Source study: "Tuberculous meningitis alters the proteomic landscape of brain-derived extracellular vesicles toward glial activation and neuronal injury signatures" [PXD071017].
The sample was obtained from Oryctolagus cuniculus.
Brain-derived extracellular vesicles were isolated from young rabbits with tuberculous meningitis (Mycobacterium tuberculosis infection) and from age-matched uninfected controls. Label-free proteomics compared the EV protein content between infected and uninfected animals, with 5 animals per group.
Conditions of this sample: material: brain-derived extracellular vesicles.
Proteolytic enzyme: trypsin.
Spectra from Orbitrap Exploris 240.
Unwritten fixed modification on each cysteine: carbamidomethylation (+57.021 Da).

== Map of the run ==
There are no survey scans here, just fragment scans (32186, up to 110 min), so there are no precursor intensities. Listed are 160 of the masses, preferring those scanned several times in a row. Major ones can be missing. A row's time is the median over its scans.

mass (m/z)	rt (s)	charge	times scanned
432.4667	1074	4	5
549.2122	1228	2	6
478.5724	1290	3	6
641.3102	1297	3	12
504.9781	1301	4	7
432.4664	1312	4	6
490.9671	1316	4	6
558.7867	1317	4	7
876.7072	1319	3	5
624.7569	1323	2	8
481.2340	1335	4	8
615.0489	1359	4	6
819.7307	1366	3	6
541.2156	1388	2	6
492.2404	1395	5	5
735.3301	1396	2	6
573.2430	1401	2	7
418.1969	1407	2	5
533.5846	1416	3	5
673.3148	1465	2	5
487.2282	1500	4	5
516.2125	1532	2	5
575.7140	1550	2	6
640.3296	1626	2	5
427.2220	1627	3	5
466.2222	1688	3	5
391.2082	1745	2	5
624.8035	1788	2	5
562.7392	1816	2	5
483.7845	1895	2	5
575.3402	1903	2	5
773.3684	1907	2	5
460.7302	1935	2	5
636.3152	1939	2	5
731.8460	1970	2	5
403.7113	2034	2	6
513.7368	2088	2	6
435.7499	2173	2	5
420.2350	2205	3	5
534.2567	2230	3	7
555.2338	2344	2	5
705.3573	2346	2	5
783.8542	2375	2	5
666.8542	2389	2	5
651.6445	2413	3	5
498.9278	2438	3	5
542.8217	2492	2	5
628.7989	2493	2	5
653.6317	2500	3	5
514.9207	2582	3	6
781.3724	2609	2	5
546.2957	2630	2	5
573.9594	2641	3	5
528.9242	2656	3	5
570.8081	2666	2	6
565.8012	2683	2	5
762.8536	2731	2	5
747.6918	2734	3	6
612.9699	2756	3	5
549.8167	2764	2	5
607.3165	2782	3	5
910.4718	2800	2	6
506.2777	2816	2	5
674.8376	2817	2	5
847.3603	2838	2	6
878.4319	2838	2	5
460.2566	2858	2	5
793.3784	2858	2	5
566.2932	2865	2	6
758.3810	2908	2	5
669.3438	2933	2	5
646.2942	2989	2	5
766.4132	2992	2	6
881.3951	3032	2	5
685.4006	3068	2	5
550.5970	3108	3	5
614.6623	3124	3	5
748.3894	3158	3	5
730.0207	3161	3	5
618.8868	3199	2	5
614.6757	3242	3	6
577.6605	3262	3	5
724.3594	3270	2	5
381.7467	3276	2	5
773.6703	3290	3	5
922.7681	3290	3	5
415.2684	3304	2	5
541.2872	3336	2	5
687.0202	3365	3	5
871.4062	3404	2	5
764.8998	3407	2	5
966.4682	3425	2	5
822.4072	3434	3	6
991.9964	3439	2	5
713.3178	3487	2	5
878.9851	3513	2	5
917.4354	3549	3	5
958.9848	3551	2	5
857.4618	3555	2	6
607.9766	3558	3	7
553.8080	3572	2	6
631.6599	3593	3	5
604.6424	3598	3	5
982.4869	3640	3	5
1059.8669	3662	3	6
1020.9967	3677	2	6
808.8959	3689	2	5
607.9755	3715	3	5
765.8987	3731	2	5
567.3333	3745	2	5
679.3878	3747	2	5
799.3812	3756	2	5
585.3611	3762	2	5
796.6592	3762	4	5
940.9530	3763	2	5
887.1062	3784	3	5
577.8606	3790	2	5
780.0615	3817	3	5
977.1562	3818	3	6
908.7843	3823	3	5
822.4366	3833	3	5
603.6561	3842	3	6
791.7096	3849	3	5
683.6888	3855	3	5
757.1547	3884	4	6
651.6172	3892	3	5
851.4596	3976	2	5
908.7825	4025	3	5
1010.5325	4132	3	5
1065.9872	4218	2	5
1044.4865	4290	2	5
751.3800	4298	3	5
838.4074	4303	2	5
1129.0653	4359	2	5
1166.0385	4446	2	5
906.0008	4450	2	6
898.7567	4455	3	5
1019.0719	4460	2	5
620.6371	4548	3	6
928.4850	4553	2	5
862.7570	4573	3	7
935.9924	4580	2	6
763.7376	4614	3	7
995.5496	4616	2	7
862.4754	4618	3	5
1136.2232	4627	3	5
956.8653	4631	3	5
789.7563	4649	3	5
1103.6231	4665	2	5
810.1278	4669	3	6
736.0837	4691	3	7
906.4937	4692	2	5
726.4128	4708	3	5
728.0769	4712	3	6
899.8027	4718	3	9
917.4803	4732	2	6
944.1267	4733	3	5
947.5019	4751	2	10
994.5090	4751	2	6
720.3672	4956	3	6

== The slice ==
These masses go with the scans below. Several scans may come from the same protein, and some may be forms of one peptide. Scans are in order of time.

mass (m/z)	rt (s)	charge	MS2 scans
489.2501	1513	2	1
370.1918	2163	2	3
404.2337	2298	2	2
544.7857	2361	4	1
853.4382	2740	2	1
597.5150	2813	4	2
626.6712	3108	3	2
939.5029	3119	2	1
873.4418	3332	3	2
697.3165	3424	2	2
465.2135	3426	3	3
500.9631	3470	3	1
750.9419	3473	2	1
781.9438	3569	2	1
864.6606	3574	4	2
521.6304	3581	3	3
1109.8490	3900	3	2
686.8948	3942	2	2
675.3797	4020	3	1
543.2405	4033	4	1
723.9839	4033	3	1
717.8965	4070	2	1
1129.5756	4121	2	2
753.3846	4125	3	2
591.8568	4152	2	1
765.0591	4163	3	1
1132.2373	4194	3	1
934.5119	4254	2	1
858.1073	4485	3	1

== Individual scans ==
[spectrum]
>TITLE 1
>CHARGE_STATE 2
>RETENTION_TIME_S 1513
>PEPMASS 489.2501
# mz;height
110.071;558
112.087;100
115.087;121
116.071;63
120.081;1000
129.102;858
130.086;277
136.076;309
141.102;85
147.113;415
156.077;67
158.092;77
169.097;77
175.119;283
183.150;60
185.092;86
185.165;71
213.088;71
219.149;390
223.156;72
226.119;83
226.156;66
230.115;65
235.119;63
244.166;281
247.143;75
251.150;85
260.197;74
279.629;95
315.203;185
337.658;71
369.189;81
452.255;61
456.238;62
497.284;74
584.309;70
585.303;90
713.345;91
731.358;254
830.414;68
Likeliest peptide: FVEEQTPK
P(correct): 99%
Lower-ranked matches: none found
Fragment assignments:
120.081: Imm-F
129.102: y1-H2O
130.086: y1-NH3
147.113: y1
219.149: a2
226.156: y2-H2O
230.115: int. QT
244.166: y2
247.143: b2
584.309: y5-H2O
713.345: y6-H2O
731.358: y6

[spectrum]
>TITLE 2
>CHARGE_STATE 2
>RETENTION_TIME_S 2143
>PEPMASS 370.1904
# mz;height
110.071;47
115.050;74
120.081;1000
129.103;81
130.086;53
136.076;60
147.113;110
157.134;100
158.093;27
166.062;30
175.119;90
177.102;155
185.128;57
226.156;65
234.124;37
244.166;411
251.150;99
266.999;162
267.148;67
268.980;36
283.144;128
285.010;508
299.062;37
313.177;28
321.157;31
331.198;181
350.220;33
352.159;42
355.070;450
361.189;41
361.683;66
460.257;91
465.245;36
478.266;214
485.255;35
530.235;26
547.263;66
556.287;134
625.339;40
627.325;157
Likeliest peptide: GGFFSPK
P(correct): 99%
Lower-ranked matches: none found
Fragment assignments:
115.050: b2
120.081: Imm-F
129.103: y1-H2O
130.086: y1-NH3
147.113: y1
226.156: y2-H2O
234.124: a3
244.166: y2
331.198: y3
361.189: parent-H2O(2+)
361.683: parent-NH3(2+)
460.257: y4-H2O
478.266: y4
625.339: y5

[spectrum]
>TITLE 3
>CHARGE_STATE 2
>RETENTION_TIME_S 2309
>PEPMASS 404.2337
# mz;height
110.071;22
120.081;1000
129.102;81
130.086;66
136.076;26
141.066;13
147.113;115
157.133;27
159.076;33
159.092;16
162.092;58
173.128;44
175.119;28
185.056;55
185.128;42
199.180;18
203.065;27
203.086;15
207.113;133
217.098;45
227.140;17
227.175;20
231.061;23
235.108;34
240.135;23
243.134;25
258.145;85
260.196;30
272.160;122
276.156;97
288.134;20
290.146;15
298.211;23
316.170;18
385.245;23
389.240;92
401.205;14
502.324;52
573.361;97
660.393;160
Likeliest peptide: FSALLEK
P(correct): 99%
Lower-ranked matches: none found
Fragment assignments:
120.081: Imm-F
129.102: y1-H2O
130.086: y1-NH3
141.066: int. SA-H2O
147.113: y1
157.133: int. AL-CO
159.076: int. SA
185.128: int. AL
199.180: int. LL-CO
207.113: a2
217.098: b2-H2O
227.175: int. LL
235.108: b2
243.134: int. LE
258.145: y2-H2O
272.160: int. SAL
276.156: y2
288.134: b3-H2O
298.211: int. ALL
385.245: int. SALL
389.240: y3
502.324: y4
573.361: y5
660.393: y6

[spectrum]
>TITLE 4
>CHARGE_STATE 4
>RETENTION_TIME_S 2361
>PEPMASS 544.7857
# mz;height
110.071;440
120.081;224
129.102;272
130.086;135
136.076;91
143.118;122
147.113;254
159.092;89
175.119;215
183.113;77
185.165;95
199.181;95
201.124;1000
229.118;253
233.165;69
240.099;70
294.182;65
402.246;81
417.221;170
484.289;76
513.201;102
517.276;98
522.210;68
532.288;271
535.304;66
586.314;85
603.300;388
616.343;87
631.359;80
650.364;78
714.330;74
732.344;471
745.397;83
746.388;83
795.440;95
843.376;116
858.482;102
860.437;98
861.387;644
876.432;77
Likeliest peptide: RINMAHLCVIGSHAVN(+0.98)GVAR
P(correct): 75%
Lower-ranked matches: anything else 25%
Fragment assignments:
110.071: Imm-H
175.119: y1
402.246: y4
517.276: y5
532.288: y11-H2O(2+)
586.314: b5
616.343: y6

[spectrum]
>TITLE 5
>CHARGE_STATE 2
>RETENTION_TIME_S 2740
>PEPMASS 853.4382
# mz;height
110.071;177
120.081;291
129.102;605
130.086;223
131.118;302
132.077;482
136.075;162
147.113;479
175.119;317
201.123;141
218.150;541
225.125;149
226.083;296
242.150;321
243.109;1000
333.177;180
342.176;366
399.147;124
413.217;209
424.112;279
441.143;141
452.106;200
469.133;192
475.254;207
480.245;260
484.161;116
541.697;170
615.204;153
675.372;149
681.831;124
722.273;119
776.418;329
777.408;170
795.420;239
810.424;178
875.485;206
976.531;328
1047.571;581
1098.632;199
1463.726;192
Likeliest peptide: LQDDSVATVTSIEQAK as its M+1 isotope
P(correct): 99%
Lower-ranked matches: none found
Fragment assignments:
129.102: y1-H2O
130.086: y1-NH3
147.113: y1
201.123: y2-NH3
218.150: y2
225.125: b2-NH3
242.150: b2
475.254: y4
675.372: y6
776.418: y7
875.485: y8
976.531: y9
1047.571: y10
1463.726: y14

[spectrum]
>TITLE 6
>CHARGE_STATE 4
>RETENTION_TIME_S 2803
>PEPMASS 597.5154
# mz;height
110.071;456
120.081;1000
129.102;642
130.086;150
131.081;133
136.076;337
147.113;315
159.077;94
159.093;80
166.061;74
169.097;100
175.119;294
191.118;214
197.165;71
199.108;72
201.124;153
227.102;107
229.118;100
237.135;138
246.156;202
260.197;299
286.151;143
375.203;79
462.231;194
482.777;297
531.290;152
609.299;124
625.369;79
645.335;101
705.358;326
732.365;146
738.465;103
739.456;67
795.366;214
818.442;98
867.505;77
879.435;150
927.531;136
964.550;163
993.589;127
Likeliest peptide: AFVHWYMGEGREEGEFSEAR
P(correct): 90%
Lower-ranked matches: none found
Fragment assignments:
110.071: Imm-H
120.081: Imm-F
136.076: Imm-Y
159.093: Imm-W
175.119: y1
191.118: a2
237.135: int. VH
246.156: y2
286.151: int. RE
375.203: y3
462.231: y4
609.299: y5
795.366: y7
Probably mixed in: LDPELHLDIK [z=2] - y1 147.113, b2 229.118, y2 260.197, y5 625.369, b6 705.358, b7 818.442, y8 964.550

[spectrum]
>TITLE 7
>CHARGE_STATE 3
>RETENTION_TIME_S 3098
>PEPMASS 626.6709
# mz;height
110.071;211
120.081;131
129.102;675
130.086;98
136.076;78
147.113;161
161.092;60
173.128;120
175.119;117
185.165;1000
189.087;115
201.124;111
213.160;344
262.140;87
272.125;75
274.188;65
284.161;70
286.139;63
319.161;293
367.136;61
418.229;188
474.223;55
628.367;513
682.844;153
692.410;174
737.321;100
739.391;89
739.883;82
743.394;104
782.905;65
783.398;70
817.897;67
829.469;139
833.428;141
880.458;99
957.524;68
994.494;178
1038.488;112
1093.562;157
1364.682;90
Likeliest peptide: LVTSIGDVVNHDPIVGDK
P(correct): 99%
Lower-ranked matches: none found
Fragment assignments:
110.071: Imm-H
129.102: y1-H2O
130.086: y1-NH3
147.113: y1
161.092: int. TS-CO
173.128: int. VT-CO
185.165: a2
189.087: int. TS
201.124: int. VT
213.160: b2
262.140: y2
272.125: int. GDV
286.139: int. IGD
319.161: y3
367.136: int. NHD
418.229: y4
628.367: y6
682.844: y13(2+)
739.391: y14(2+)
743.394: y7
782.905: y15(2+)
833.428: y16(2+)
880.458: y8
994.494: y9
1093.562: y10
1364.682: y13

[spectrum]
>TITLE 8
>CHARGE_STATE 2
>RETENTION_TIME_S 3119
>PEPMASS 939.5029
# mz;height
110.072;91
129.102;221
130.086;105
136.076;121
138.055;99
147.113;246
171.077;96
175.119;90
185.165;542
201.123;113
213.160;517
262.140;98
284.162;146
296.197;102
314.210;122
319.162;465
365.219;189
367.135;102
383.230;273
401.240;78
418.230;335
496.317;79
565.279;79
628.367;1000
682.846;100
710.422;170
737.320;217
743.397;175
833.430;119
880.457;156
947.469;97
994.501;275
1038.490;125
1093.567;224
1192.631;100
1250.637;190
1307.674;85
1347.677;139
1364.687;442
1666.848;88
Same neutral mass as scan 7, at another charge and at about the same time. Recurring here: that scan's y6, y7, y8, y9, y10, y13, y13(2+) and y16(2+).
Likeliest peptide: LVTSIGDVVNHDPIVGDK
P(correct): 99%
Lower-ranked matches: none found
Fragment assignments:
110.072: Imm-H
129.102: y1-H2O
130.086: y1-NH3
147.113: y1
185.165: a2
201.123: int. VT
213.160: b2
262.140: y2
296.197: b3-H2O
314.210: b3
319.162: y3
367.135: int. NHD
383.230: b4-H2O
401.240: b4
418.230: y4
496.317: b5-H2O
628.367: y6
682.846: y13(2+)
743.397: y7
833.430: y16(2+)
880.457: y8
994.501: y9
1093.567: y10
1192.631: y11
1250.637: b12
1307.674: y12
1347.677: b13
1364.687: y13

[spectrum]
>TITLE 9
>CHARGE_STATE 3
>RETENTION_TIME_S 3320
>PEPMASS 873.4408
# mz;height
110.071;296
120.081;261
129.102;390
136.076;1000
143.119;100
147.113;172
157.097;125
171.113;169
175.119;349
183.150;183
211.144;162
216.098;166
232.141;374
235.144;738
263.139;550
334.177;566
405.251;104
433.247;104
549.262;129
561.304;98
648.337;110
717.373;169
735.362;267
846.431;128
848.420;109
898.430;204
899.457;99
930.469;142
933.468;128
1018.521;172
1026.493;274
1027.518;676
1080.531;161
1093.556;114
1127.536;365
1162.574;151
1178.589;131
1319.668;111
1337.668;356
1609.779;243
Likeliest peptide: unassigned

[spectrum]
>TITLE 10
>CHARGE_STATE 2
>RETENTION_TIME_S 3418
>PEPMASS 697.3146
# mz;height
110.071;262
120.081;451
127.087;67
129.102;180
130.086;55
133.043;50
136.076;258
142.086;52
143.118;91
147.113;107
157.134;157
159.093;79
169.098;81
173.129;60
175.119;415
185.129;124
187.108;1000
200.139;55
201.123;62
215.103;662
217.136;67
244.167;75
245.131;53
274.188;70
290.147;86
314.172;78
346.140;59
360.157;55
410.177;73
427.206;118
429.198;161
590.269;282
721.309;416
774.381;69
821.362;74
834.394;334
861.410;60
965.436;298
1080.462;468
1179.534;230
Likeliest peptide: DVVDMLMYHDR
P(correct): 99%
Lower-ranked matches: none found
Fragment assignments:
110.071: Imm-H
136.076: Imm-Y
175.119: y1
187.108: a2
215.103: b2
217.136: int. ML-CO
245.131: int. ML
290.147: y2
314.172: b3
360.157: int. DML
410.177: y3-NH3
427.206: y3
429.198: b4
590.269: y4
721.309: y5
834.394: y6
965.436: y7
1080.462: y8
1179.534: y9

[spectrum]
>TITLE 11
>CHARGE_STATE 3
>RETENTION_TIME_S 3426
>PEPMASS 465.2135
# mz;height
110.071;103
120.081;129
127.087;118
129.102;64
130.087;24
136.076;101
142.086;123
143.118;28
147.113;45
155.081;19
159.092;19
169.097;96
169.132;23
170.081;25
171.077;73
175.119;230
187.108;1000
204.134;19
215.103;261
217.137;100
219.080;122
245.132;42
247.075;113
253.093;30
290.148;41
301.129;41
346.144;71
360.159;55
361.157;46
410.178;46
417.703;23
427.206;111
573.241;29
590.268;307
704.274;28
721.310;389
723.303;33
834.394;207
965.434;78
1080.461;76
The same neutral mass as scan 10, at another charge and at about the same time. Shared peaks include scan 10's y1, y2, y3, y4, y5, y6, y7 and y8.
Likeliest peptide: DVVDMLMYHDR
P(correct): 99%
Lower-ranked matches: none found
Fragment assignments:
110.071: Imm-H
136.076: Imm-Y
175.119: y1
187.108: a2
215.103: b2
217.137: int. ML-CO
219.080: int. DM-CO
245.132: int. ML
247.075: int. DM
253.093: int. HD
290.148: y2
301.129: int. YH
346.144: int. VDM
360.159: int. DML
361.157: y5(2+)
410.178: y3-NH3
417.703: y6(2+)
427.206: y3
573.241: y4-NH3
590.268: y4
721.310: y5
834.394: y6
965.434: y7
1080.461: y8

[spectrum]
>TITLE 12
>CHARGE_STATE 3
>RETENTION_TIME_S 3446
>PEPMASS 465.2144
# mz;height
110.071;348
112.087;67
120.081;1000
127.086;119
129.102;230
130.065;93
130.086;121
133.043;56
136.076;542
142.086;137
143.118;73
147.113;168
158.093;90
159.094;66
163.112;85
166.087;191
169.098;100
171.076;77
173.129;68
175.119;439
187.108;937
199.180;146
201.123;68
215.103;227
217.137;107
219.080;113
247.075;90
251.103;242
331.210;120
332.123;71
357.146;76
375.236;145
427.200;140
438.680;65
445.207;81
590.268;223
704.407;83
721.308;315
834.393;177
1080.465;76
The same precursor as scan 11 and at about the same time. The peaks in common include that scan's b2, y1, y4, y5, y6 and y8.
Likeliest peptide: DVVDMLMYHDR
P(correct): 99%
Lower-ranked matches: none found
Fragment assignments:
110.071: Imm-H
112.087: Imm-R-NH3
136.076: Imm-Y
158.093: y1-NH3
175.119: y1
187.108: a2
215.103: b2
219.080: int. DM-CO
247.075: int. DM
590.268: y4
721.308: y5
834.393: y6
1080.465: y8

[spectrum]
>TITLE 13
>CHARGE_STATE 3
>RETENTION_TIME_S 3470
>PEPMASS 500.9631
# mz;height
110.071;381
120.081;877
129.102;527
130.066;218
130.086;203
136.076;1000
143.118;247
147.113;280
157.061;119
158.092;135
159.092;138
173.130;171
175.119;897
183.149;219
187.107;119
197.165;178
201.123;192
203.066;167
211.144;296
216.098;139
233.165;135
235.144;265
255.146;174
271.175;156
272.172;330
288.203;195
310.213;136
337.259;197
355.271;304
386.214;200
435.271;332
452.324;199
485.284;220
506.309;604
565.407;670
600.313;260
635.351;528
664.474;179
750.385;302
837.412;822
Likeliest peptide: KLLPLVSDEAFIR
P(correct): 99%
Lower-ranked matches: none found
Fragment assignments:
120.081: Imm-F
158.092: y1-NH3
175.119: y1
183.149: int. LP-CO
187.107: int. VS
203.066: int. SD
211.144: int. LP
271.175: y2-NH3
288.203: y2
310.213: int. PLV
337.259: b3-H2O
355.271: b3
435.271: y3
452.324: b4
506.309: y4
565.407: b5
635.351: y5
664.474: b6
750.385: y6
837.412: y7

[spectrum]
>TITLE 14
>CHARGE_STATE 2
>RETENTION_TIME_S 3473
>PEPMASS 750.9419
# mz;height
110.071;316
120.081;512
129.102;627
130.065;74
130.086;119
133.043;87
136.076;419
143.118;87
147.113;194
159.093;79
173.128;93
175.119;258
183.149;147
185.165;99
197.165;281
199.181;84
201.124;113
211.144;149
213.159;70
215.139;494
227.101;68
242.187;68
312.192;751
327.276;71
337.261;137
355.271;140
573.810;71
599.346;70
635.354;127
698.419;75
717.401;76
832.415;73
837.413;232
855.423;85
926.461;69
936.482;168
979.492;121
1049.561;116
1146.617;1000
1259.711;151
The same neutral mass as scan 13, in a different charge state and at about the same time. The peaks in common include that scan's b3, y1, y5 and y7.
Likeliest peptide: KLLPLVSDEAFIR
P(correct): 99%
Lower-ranked matches: none found
Fragment assignments:
120.081: Imm-F
175.119: y1
242.187: b2
327.276: a3
337.261: b3-H2O
355.271: b3
573.810: y10(2+)
635.354: y5
837.413: y7
936.482: y8
1049.561: y9
1146.617: y10
1259.711: y11

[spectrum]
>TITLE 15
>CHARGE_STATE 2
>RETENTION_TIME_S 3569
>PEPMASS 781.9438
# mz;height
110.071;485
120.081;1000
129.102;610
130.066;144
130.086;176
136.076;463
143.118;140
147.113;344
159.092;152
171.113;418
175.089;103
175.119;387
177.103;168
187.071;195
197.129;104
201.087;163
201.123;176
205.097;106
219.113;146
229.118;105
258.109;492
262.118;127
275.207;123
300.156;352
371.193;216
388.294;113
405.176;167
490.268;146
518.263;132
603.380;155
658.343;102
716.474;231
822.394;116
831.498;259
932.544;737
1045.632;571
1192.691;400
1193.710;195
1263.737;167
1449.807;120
Likeliest peptide: IGEAFLTDLSQLKK
P(correct): 99%
Lower-ranked matches: none found
Fragment assignments:
120.081: Imm-F
129.102: y1-H2O
130.086: y1-NH3
143.118: a2
147.113: y1
171.113: b2
187.071: int. GE
201.087: int. EA
201.123: int. LS
219.113: int. AF
229.118: int. DL
258.109: int. GEA
275.207: y2
300.156: b3
371.193: b4
388.294: y3
405.176: int. GEAF
490.268: a5
518.263: b5
603.380: y5
716.474: y6
831.498: y7
932.544: y8
1045.632: y9
1192.691: y10
1263.737: y11
1449.807: y13

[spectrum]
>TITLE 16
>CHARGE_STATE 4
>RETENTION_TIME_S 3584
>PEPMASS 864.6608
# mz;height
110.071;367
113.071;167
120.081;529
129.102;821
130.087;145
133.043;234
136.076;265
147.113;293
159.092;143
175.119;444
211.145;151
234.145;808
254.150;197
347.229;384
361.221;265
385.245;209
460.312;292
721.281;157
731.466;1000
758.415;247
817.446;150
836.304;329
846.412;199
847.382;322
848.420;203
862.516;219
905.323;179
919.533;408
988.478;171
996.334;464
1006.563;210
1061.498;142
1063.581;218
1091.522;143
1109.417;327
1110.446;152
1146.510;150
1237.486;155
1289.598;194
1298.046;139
Likeliest peptide: KESESCDCLQGFQLTHSLGGGTGSGMGTLLISK
P(correct): 90%
Lower-ranked matches: none found
Fragment assignments:
110.071: Imm-H
120.081: Imm-F
129.102: y1-H2O
130.087: y1-NH3
133.043: Imm-C(cam)
147.113: y1
234.145: y2
347.229: y3
385.245: int. GTLL
460.312: y4
721.281: b6
731.466: y7
836.304: b7
862.516: y8
919.533: y9
996.334: b8
1006.563: y10
1063.581: y11
1109.417: b9
1146.510: b21(2+)
1237.486: b10

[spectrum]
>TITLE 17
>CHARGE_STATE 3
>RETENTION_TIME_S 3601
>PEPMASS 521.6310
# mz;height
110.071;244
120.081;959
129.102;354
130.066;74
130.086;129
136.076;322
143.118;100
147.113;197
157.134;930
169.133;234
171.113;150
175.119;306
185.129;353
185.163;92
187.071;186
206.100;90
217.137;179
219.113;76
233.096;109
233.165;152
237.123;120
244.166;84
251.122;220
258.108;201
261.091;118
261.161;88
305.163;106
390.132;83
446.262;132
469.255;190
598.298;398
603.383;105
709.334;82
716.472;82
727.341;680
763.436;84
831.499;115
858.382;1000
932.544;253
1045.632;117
The same neutral mass as scan 15, in a different charge state. Shared peaks include scan 15's b2, y1, y5, y6, y7, y8 and y9.
Likeliest peptide: IGEAFLTDLSQLKK
P(correct): 99%
Lower-ranked matches: none found
Fragment assignments:
120.081: Imm-F
129.102: y1-H2O
130.086: y1-NH3
143.118: a2
147.113: y1
171.113: b2
258.108: int. GEA
603.383: y5
716.472: y6
831.499: y7
932.544: y8
1045.632: y9
Probably mixed in: ALMEEFFR [z=2] - y1 175.119, b2 185.129, y3 469.255, y4 598.298, y5 727.341, y6 858.382

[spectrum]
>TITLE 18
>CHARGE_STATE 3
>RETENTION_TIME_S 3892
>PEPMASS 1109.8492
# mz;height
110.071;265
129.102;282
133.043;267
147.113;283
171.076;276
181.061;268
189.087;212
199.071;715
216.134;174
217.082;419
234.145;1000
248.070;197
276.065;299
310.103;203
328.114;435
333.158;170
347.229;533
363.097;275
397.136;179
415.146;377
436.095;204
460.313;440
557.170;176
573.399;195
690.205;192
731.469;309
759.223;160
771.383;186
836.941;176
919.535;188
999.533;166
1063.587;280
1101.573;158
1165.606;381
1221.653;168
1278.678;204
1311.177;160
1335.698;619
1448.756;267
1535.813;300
Against scan 16, this peptide measures about 128.09 Da lighter. Shared peaks include that scan's y1, y2, y3, y4, y7, y9 and y11.
Likeliest peptide: ESESCDCLQGFQLTHSLGGGTGSGMGTLLISK
P(correct): 90%
Lower-ranked matches: none found
Fragment assignments:
110.071: Imm-H
129.102: y1-H2O
133.043: Imm-C(cam)
147.113: y1
189.087: a2
199.071: b2-H2O
216.134: y2-H2O
217.082: b2
234.145: y2
248.070: int. SC
276.065: int. CD
328.114: b3-H2O
333.158: int. QGF
347.229: y3
363.097: int. SCD
415.146: b4-H2O
436.095: int. CDC
460.313: y4
573.399: y5
690.205: b6-H2O
731.469: y7
836.941: y18(2+)
919.535: y9
999.533: y21-NH3(2+)
1063.587: y11
1101.573: y23-NH3(2+)
1165.606: y24-NH3(2+)
1221.653: y13
1278.678: y14
1335.698: y15
1535.813: y17

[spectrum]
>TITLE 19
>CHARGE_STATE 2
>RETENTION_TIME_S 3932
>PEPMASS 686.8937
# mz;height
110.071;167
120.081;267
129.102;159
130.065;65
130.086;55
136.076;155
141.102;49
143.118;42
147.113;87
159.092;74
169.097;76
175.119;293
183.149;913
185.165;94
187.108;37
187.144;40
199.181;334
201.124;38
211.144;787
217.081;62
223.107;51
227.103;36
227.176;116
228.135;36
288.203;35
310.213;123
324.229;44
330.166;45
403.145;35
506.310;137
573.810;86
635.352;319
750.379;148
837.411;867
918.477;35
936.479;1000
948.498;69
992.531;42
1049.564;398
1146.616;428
Compared with scan 13, this peptide measures about 128.09 Da lighter. The peaks in common include that scan's y1, y2, y4, y5, y6 and y7. Shifted by that mass: scan 13's b3 to 227.176 (b2 here), b4 to 324.229 (b3 here).
Likeliest peptide: LLPLVSDEAFIR
P(correct): 99%
Lower-ranked matches: none found
Fragment assignments:
120.081: Imm-F
169.097: int. VS-H2O
175.119: y1
183.149: int. LP-CO
187.108: int. VS
199.181: a2
211.144: int. LP
227.176: b2
288.203: y2
310.213: int. PLV
324.229: b3
403.145: int. SDEA
506.310: y4
573.810: y10(2+)
635.352: y5
750.379: y6
837.411: y7
918.477: y8-H2O
936.479: y8
1049.564: y9
1146.616: y10

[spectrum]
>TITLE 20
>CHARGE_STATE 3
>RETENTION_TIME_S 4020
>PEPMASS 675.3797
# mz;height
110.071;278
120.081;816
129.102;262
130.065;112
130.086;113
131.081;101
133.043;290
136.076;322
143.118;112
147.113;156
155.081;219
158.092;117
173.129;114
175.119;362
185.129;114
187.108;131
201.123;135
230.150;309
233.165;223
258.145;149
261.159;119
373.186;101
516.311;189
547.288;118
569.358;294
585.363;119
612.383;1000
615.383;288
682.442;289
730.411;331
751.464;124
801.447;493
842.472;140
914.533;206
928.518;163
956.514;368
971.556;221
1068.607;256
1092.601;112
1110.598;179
Likeliest peptide: RWLLLCNPGLADVIVER
P(correct): 90%
Lower-ranked matches: none found
Fragment assignments:
133.043: Imm-C(cam)
155.081: int. PG
158.092: y1-NH3
175.119: y1
185.129: int. LA
516.311: y4
547.288: b9-NH3(2+)
569.358: b4
615.383: y5
682.442: b5
730.411: y6
801.447: y7
842.472: b6
914.533: y8
928.518: a7
956.514: b7
971.556: y9
1068.607: y10
1110.598: b9

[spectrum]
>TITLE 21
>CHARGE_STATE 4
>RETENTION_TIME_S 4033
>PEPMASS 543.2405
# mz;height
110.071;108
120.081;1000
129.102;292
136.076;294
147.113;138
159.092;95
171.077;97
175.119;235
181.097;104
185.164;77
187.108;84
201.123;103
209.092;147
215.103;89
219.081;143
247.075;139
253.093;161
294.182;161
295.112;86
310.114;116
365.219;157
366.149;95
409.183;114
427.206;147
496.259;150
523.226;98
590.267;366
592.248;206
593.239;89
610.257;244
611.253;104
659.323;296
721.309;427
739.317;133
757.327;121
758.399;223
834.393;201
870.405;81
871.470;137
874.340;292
Relative to scan 12, the neutral mass is about 776.31 Da heavier. Shared peaks include that scan's y1, y4, y5 and y6.
Likeliest peptide: EPDCFKDVVDMLMYHDR
P(correct): 90%
Lower-ranked matches: none found
Fragment assignments:
110.071: Imm-H
120.081: Imm-F
136.076: Imm-Y
175.119: y1
187.108: int. DV-CO
209.092: b2-H2O
215.103: int. DV
219.081: int. DM-CO
247.075: int. DM
253.093: int. HD
295.112: int. MY
409.183: y6-NH3(2+)
427.206: y3
590.267: y4
721.309: y5
834.393: y6
874.340: b7-H2O

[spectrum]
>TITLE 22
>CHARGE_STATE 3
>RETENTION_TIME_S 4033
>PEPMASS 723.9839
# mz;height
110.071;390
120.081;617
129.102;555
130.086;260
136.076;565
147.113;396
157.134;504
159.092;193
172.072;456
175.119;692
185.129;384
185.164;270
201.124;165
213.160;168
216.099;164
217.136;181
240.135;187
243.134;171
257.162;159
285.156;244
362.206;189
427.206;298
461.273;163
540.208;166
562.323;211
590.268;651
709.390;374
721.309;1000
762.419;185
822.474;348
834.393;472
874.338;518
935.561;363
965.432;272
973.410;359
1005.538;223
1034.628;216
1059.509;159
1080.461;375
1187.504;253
The same neutral mass as scan 21, in a different charge state and at about the same time. Shared peaks include that scan's y1, y3, y4, y5 and y6.
Likeliest peptide: EPDCFKDVVDMLMYHDR
P(correct): 90%
Lower-ranked matches: none found
Fragment assignments:
110.071: Imm-H
120.081: Imm-F
136.076: Imm-Y
175.119: y1
427.206: y3
590.268: y4
721.309: y5
834.393: y6
874.338: b7-H2O
965.432: y7
973.410: b8-H2O
1080.461: y8
1187.504: b10-H2O

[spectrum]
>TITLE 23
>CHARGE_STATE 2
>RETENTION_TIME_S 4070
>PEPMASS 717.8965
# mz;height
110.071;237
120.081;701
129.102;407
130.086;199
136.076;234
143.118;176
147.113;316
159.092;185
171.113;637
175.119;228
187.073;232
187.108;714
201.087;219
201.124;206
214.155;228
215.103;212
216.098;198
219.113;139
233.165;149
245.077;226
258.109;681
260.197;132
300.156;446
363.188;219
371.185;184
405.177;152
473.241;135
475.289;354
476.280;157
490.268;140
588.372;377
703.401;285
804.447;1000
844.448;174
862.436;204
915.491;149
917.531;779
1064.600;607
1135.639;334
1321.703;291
Relative to scan 17, this peptide measures about 128.09 Da lighter. Recurring here: that scan's b2 and y1. Shifted by that mass: that scan's y5 to 475.289 (y4 here), y6 to 588.372 (y5 here), y7 to 703.401 (y6 here), y8 to 804.447 (y7 here), y9 to 917.531 (y8 here).
Likeliest peptide: IGEAFLTDLSQLK
P(correct): 99%
Lower-ranked matches: none found
Fragment assignments:
120.081: Imm-F
129.102: y1-H2O
130.086: y1-NH3
143.118: a2
147.113: y1
171.113: b2
187.073: int. GE
201.087: int. EA
201.124: int. LS
216.098: int. SQ
219.113: int. AF
258.109: int. GEA
260.197: y2
300.156: b3
405.177: int. GEAF
475.289: y4
588.372: y5
703.401: y6
804.447: y7
917.531: y8
1064.600: y9
1135.639: y10
1321.703: y12

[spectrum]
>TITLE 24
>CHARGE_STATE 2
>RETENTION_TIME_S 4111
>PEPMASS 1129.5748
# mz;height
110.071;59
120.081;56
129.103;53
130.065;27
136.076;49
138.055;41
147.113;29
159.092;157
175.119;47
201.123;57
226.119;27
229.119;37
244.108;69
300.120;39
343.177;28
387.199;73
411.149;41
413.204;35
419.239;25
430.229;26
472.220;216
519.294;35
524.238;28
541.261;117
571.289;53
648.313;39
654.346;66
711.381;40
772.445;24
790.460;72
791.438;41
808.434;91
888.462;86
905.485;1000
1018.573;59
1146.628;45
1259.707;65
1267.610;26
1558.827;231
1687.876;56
Likeliest peptide: DIWGVEPSDLQIPPPNIPRD
P(correct): 99%
Lower-ranked matches: none found
Fragment assignments:
159.092: Imm-W
201.123: a2
229.119: b2
244.108: int. WG
300.120: int. PSD
343.177: int. WGV
387.199: y3
413.204: int. VEPS
472.220: b4
519.294: int. PPPNI
541.261: int. PSDLQ
571.289: b5
654.346: int. PSDLQI
711.381: y6
808.434: y7
888.462: y8-NH3
905.485: y8
1018.573: y9
1146.628: y10
1259.707: y11
1558.827: y14
1687.876: y15

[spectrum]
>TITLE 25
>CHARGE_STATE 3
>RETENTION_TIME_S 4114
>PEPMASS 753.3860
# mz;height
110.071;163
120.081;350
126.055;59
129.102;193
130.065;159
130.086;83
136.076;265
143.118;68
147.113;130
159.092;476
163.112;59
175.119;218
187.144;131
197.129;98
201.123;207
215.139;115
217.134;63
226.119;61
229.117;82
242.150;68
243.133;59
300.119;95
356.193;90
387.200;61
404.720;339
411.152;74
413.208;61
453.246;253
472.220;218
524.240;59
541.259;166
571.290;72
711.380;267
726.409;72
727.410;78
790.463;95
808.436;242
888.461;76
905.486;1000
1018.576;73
Same neutral mass as scan 24, in a different charge state and at about the same time. Shared peaks include that scan's b2, b4, b5, y3, y6, y7, y8 and y9.
Likeliest peptide: DIWGVEPSDLQIPPPNIPRD
P(correct): 90%
Lower-ranked matches: none found
Fragment assignments:
159.092: Imm-W
201.123: a2
229.117: b2
242.150: int. LQ
300.119: int. PSD
356.193: y6(2+)
387.200: y3
404.720: y7(2+)
453.246: y8(2+)
472.220: b4
541.259: int. PSDLQ
571.290: b5
711.380: y6
808.436: y7
888.461: y8-NH3
905.486: y8
1018.576: y9

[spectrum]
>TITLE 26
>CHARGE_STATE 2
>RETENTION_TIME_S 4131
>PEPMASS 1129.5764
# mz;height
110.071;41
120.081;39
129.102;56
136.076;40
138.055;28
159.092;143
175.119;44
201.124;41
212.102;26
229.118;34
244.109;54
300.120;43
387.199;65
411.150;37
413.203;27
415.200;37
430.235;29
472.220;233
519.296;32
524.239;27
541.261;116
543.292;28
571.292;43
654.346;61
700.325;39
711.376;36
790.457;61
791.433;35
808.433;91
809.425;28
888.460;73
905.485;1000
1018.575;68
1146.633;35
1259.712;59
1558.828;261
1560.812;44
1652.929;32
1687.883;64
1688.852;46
Same neutral mass as scan 25, in a different charge state and at about the same time. Recurring here: that scan's b2, b4, b5, y3, y6, y7, y8 and y9.
Likeliest peptide: DIWGVEPSDLQIPPPNIPRD
P(correct): 99%
Lower-ranked matches: none found
Fragment assignments:
159.092: Imm-W
201.124: a2
212.102: int. PN
229.118: b2
244.109: int. WG
300.120: int. PSD
387.199: y3
413.203: int. VEPS
415.200: b3
472.220: b4
519.296: int. PPPNI
541.261: int. PSDLQ
543.292: a5
571.292: b5
654.346: int. PSDLQI
700.325: b6
711.376: y6
808.433: y7
888.460: y8-NH3
905.485: y8
1018.575: y9
1146.633: y10
1259.712: y11
1558.828: y14
1687.883: y15

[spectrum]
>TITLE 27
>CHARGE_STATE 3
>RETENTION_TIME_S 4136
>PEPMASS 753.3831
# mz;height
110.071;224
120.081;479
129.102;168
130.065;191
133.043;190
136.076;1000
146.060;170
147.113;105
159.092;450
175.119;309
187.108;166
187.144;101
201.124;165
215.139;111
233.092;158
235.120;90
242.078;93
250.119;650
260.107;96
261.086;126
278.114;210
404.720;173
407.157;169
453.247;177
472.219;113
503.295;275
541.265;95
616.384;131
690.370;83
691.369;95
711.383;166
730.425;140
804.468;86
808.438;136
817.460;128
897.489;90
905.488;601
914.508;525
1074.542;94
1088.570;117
Same neutral mass as scan 24, at another charge and at about the same time. Shared peaks include that scan's b4, y6, y7 and y8.
Likeliest peptide: DIWGVEPSDLQIPPPNIPRD
P(correct): 60%
Lower-ranked matches: anything else 40%
Fragment assignments:
159.092: Imm-W
201.124: a2
404.720: y7(2+)
453.247: y8(2+)
472.219: b4
541.265: int. PSDLQ
711.383: y6
808.438: y7
905.488: y8

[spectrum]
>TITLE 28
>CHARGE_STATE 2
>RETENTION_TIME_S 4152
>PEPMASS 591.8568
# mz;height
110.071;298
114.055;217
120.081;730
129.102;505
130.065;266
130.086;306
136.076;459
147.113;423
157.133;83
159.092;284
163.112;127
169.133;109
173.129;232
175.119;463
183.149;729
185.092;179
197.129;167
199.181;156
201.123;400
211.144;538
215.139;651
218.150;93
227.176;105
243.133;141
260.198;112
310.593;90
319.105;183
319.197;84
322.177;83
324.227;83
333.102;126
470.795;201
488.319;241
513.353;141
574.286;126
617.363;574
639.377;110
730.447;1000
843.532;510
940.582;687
Likeliest peptide: ELPLIESLIR
P(correct): 99%
Lower-ranked matches: none found
Fragment assignments:
175.119: y1
215.139: a2
243.133: b2
322.177: b3-H2O
324.227: int. LPL
470.795: y8(2+)
488.319: y4
617.363: y5
730.447: y6
843.532: y7
940.582: y8

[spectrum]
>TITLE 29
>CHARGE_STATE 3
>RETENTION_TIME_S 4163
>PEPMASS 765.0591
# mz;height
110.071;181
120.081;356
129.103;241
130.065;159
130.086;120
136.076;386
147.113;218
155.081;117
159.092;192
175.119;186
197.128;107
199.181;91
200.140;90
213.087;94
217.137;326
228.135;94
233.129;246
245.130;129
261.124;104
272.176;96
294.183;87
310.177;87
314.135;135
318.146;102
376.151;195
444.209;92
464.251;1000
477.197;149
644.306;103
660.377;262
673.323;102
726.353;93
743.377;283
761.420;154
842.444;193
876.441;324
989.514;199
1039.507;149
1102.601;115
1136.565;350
Likeliest peptide: WLDTQVVLAMPYDTPVPGYK
P(correct): 99%
Lower-ranked matches: none found
Fragment assignments:
129.103: y1-H2O
130.086: y1-NH3
136.076: Imm-Y
147.113: y1
155.081: int. PG
159.092: Imm-W
197.128: int. PV
200.140: int. QV-CO
228.135: int. QV
233.129: int. PY-CO
261.124: int. PY
272.176: a2
294.183: int. PVP
310.177: y2
314.135: int. DTP
318.146: int. PGY
376.151: int. PYD
444.209: int. DTQV
464.251: y4
477.197: int. PYDT
644.306: b5
660.377: y6
673.323: int. PYDTPV
743.377: b6
761.420: y7
842.444: b7
876.441: y8
1039.507: y9
1136.565: y10

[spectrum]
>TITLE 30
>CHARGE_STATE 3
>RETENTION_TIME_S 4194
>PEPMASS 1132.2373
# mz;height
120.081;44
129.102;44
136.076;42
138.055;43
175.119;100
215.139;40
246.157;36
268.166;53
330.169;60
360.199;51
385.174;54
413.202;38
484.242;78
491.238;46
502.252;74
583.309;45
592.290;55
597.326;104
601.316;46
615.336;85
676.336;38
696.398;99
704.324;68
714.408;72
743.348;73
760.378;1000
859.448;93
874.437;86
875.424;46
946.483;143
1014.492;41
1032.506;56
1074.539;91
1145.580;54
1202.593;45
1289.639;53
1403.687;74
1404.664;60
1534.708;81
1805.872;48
Likeliest peptide: not identified

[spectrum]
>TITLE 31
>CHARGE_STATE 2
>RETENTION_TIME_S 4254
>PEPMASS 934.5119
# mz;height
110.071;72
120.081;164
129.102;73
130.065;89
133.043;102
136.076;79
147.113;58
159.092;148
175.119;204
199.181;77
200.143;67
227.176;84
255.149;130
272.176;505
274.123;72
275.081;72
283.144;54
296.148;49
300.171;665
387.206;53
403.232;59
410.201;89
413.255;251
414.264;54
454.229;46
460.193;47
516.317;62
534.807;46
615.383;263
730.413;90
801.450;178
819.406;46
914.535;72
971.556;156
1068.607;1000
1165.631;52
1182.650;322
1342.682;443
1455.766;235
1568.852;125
Relative to scan 20, this peptide measures about 156.11 Da lighter. Recurring here: that scan's y1, y4, y5, y6, y7, y8, y9 and y10. Shifted by that mass: scan 20's b4 to 413.255 (b3 here).
Likeliest peptide: WLLLCNPGLADVIVER
P(correct): 99%
Lower-ranked matches: none found
Fragment assignments:
133.043: Imm-C(cam)
159.092: Imm-W
175.119: y1
199.181: int. LL-CO
227.176: int. LL
272.176: a2
274.123: int. LC
275.081: int. CN
300.171: b2
387.206: int. LLC
403.232: y3
413.255: b3
454.229: int. PGLAD
516.317: y4
534.807: y10(2+)
615.383: y5
730.413: y6
801.450: y7
914.535: y8
971.556: y9
1068.607: y10
1165.631: y11-NH3
1182.650: y11
1342.682: y12
1455.766: y13
1568.852: y14

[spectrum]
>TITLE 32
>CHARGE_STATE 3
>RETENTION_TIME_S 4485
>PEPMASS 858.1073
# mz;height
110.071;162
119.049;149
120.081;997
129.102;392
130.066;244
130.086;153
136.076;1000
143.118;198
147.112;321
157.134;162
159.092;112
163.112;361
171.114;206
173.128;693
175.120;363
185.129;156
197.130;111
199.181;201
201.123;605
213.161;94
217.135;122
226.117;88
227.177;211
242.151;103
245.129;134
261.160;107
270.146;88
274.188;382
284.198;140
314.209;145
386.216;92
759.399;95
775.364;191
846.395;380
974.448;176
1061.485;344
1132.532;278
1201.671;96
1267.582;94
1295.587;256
Likeliest peptide: TVLASAFSVLSSIYASQAEQEDVR as its M+1 isotope
P(correct): 90%
Lower-ranked matches: none found
Fragment assignments:
120.081: Imm-F
136.076: Imm-Y
157.134: int. LA-CO
173.128: a2
175.120: y1
185.129: int. LA
201.123: b2
213.161: int. VL
274.188: y2
284.198: int. VLA
314.209: b3
759.399: b8-H2O
775.364: y6
846.395: y7
974.448: y8
1061.485: y9
1132.532: y10
1295.587: y11

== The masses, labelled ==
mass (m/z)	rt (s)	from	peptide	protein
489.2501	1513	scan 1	FVEEQTPK	Acyl-coenzyme A thioesterase THEM4 (G1SNE5)
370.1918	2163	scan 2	GGFFSPK	PYGB
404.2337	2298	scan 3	FSALLEK	PYGB
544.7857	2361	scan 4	RINMAHLCVIGSHAVN(+0.98)GVAR (uncertain)	PYGB, if the peptide is right
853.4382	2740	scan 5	LQDDSVATVTSIEQAK as its M+1 isotope	FNTB
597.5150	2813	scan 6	AFVHWYMGEGREEGEFSEAR	a variant or close relative of TUBA1B
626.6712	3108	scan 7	LVTSIGDVVNHDPIVGDK	PYGB
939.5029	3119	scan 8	LVTSIGDVVNHDPIVGDK	PYGB
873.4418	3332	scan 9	unlabelled	-
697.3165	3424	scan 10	DVVDMLMYHDR	PYGB
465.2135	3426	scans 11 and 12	DVVDMLMYHDR	PYGB
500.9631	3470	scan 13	KLLPLVSDEAFIR	PYGB
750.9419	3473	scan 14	KLLPLVSDEAFIR	PYGB
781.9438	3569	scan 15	IGEAFLTDLSQLKK	PYGB
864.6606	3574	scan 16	KESESCDCLQGFQLTHSLGGGTGSGMGTLLISK	TUBB2A
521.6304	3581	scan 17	IGEAFLTDLSQLKK	PYGB
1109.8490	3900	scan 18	ESESCDCLQGFQLTHSLGGGTGSGMGTLLISK	TUBB2A
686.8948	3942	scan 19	LLPLVSDEAFIR	PYGB
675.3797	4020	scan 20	RWLLLCNPGLADVIVER	PYGB
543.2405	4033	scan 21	EPDCFKDVVDMLMYHDR	PYGB
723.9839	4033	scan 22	EPDCFKDVVDMLMYHDR	PYGB
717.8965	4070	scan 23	IGEAFLTDLSQLK	PYGB
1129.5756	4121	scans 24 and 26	DIWGVEPSDLQIPPPNIPRD	PYGB
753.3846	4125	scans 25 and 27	DIWGVEPSDLQIPPPNIPRD	PYGB
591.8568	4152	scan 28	ELPLIESLIR	SAAL1
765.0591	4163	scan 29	WLDTQVVLAMPYDTPVPGYK	PYGB
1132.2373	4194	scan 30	unlabelled	-
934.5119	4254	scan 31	WLLLCNPGLADVIVER	PYGB
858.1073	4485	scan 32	TVLASAFSVLSSIYASQAEQEDVR as its M+1 isotope	SAAL1

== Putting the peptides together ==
- Scans 2, 3, 7, 8, 10, 11, 12, 13, 14, 15, 17, 19, 20, 21, 22, 23, 24, 25, 26, 29 and 31: 13 peptides of Alpha-1,4 glucan phosphorylase (PYGB, G1SIB9). These scans cover residues 204-223, 479-521, 534-540, 611-628, 736-759 and 812-831 of its 831 residues. Scans 4 and 27 may belong here too.
- Scans 16 and 18: 2 peptides of Tubulin beta chain (TUBB2A, A0A5F9DCM6). These scans cover residues 122-154 of its 463 residues.
- Scans 28 and 32: 2 peptides of Protein SAAL1 (SAAL1, A0A5F9DSC5). These scans cover residues 320-343 and 347-356 of its 698 residues.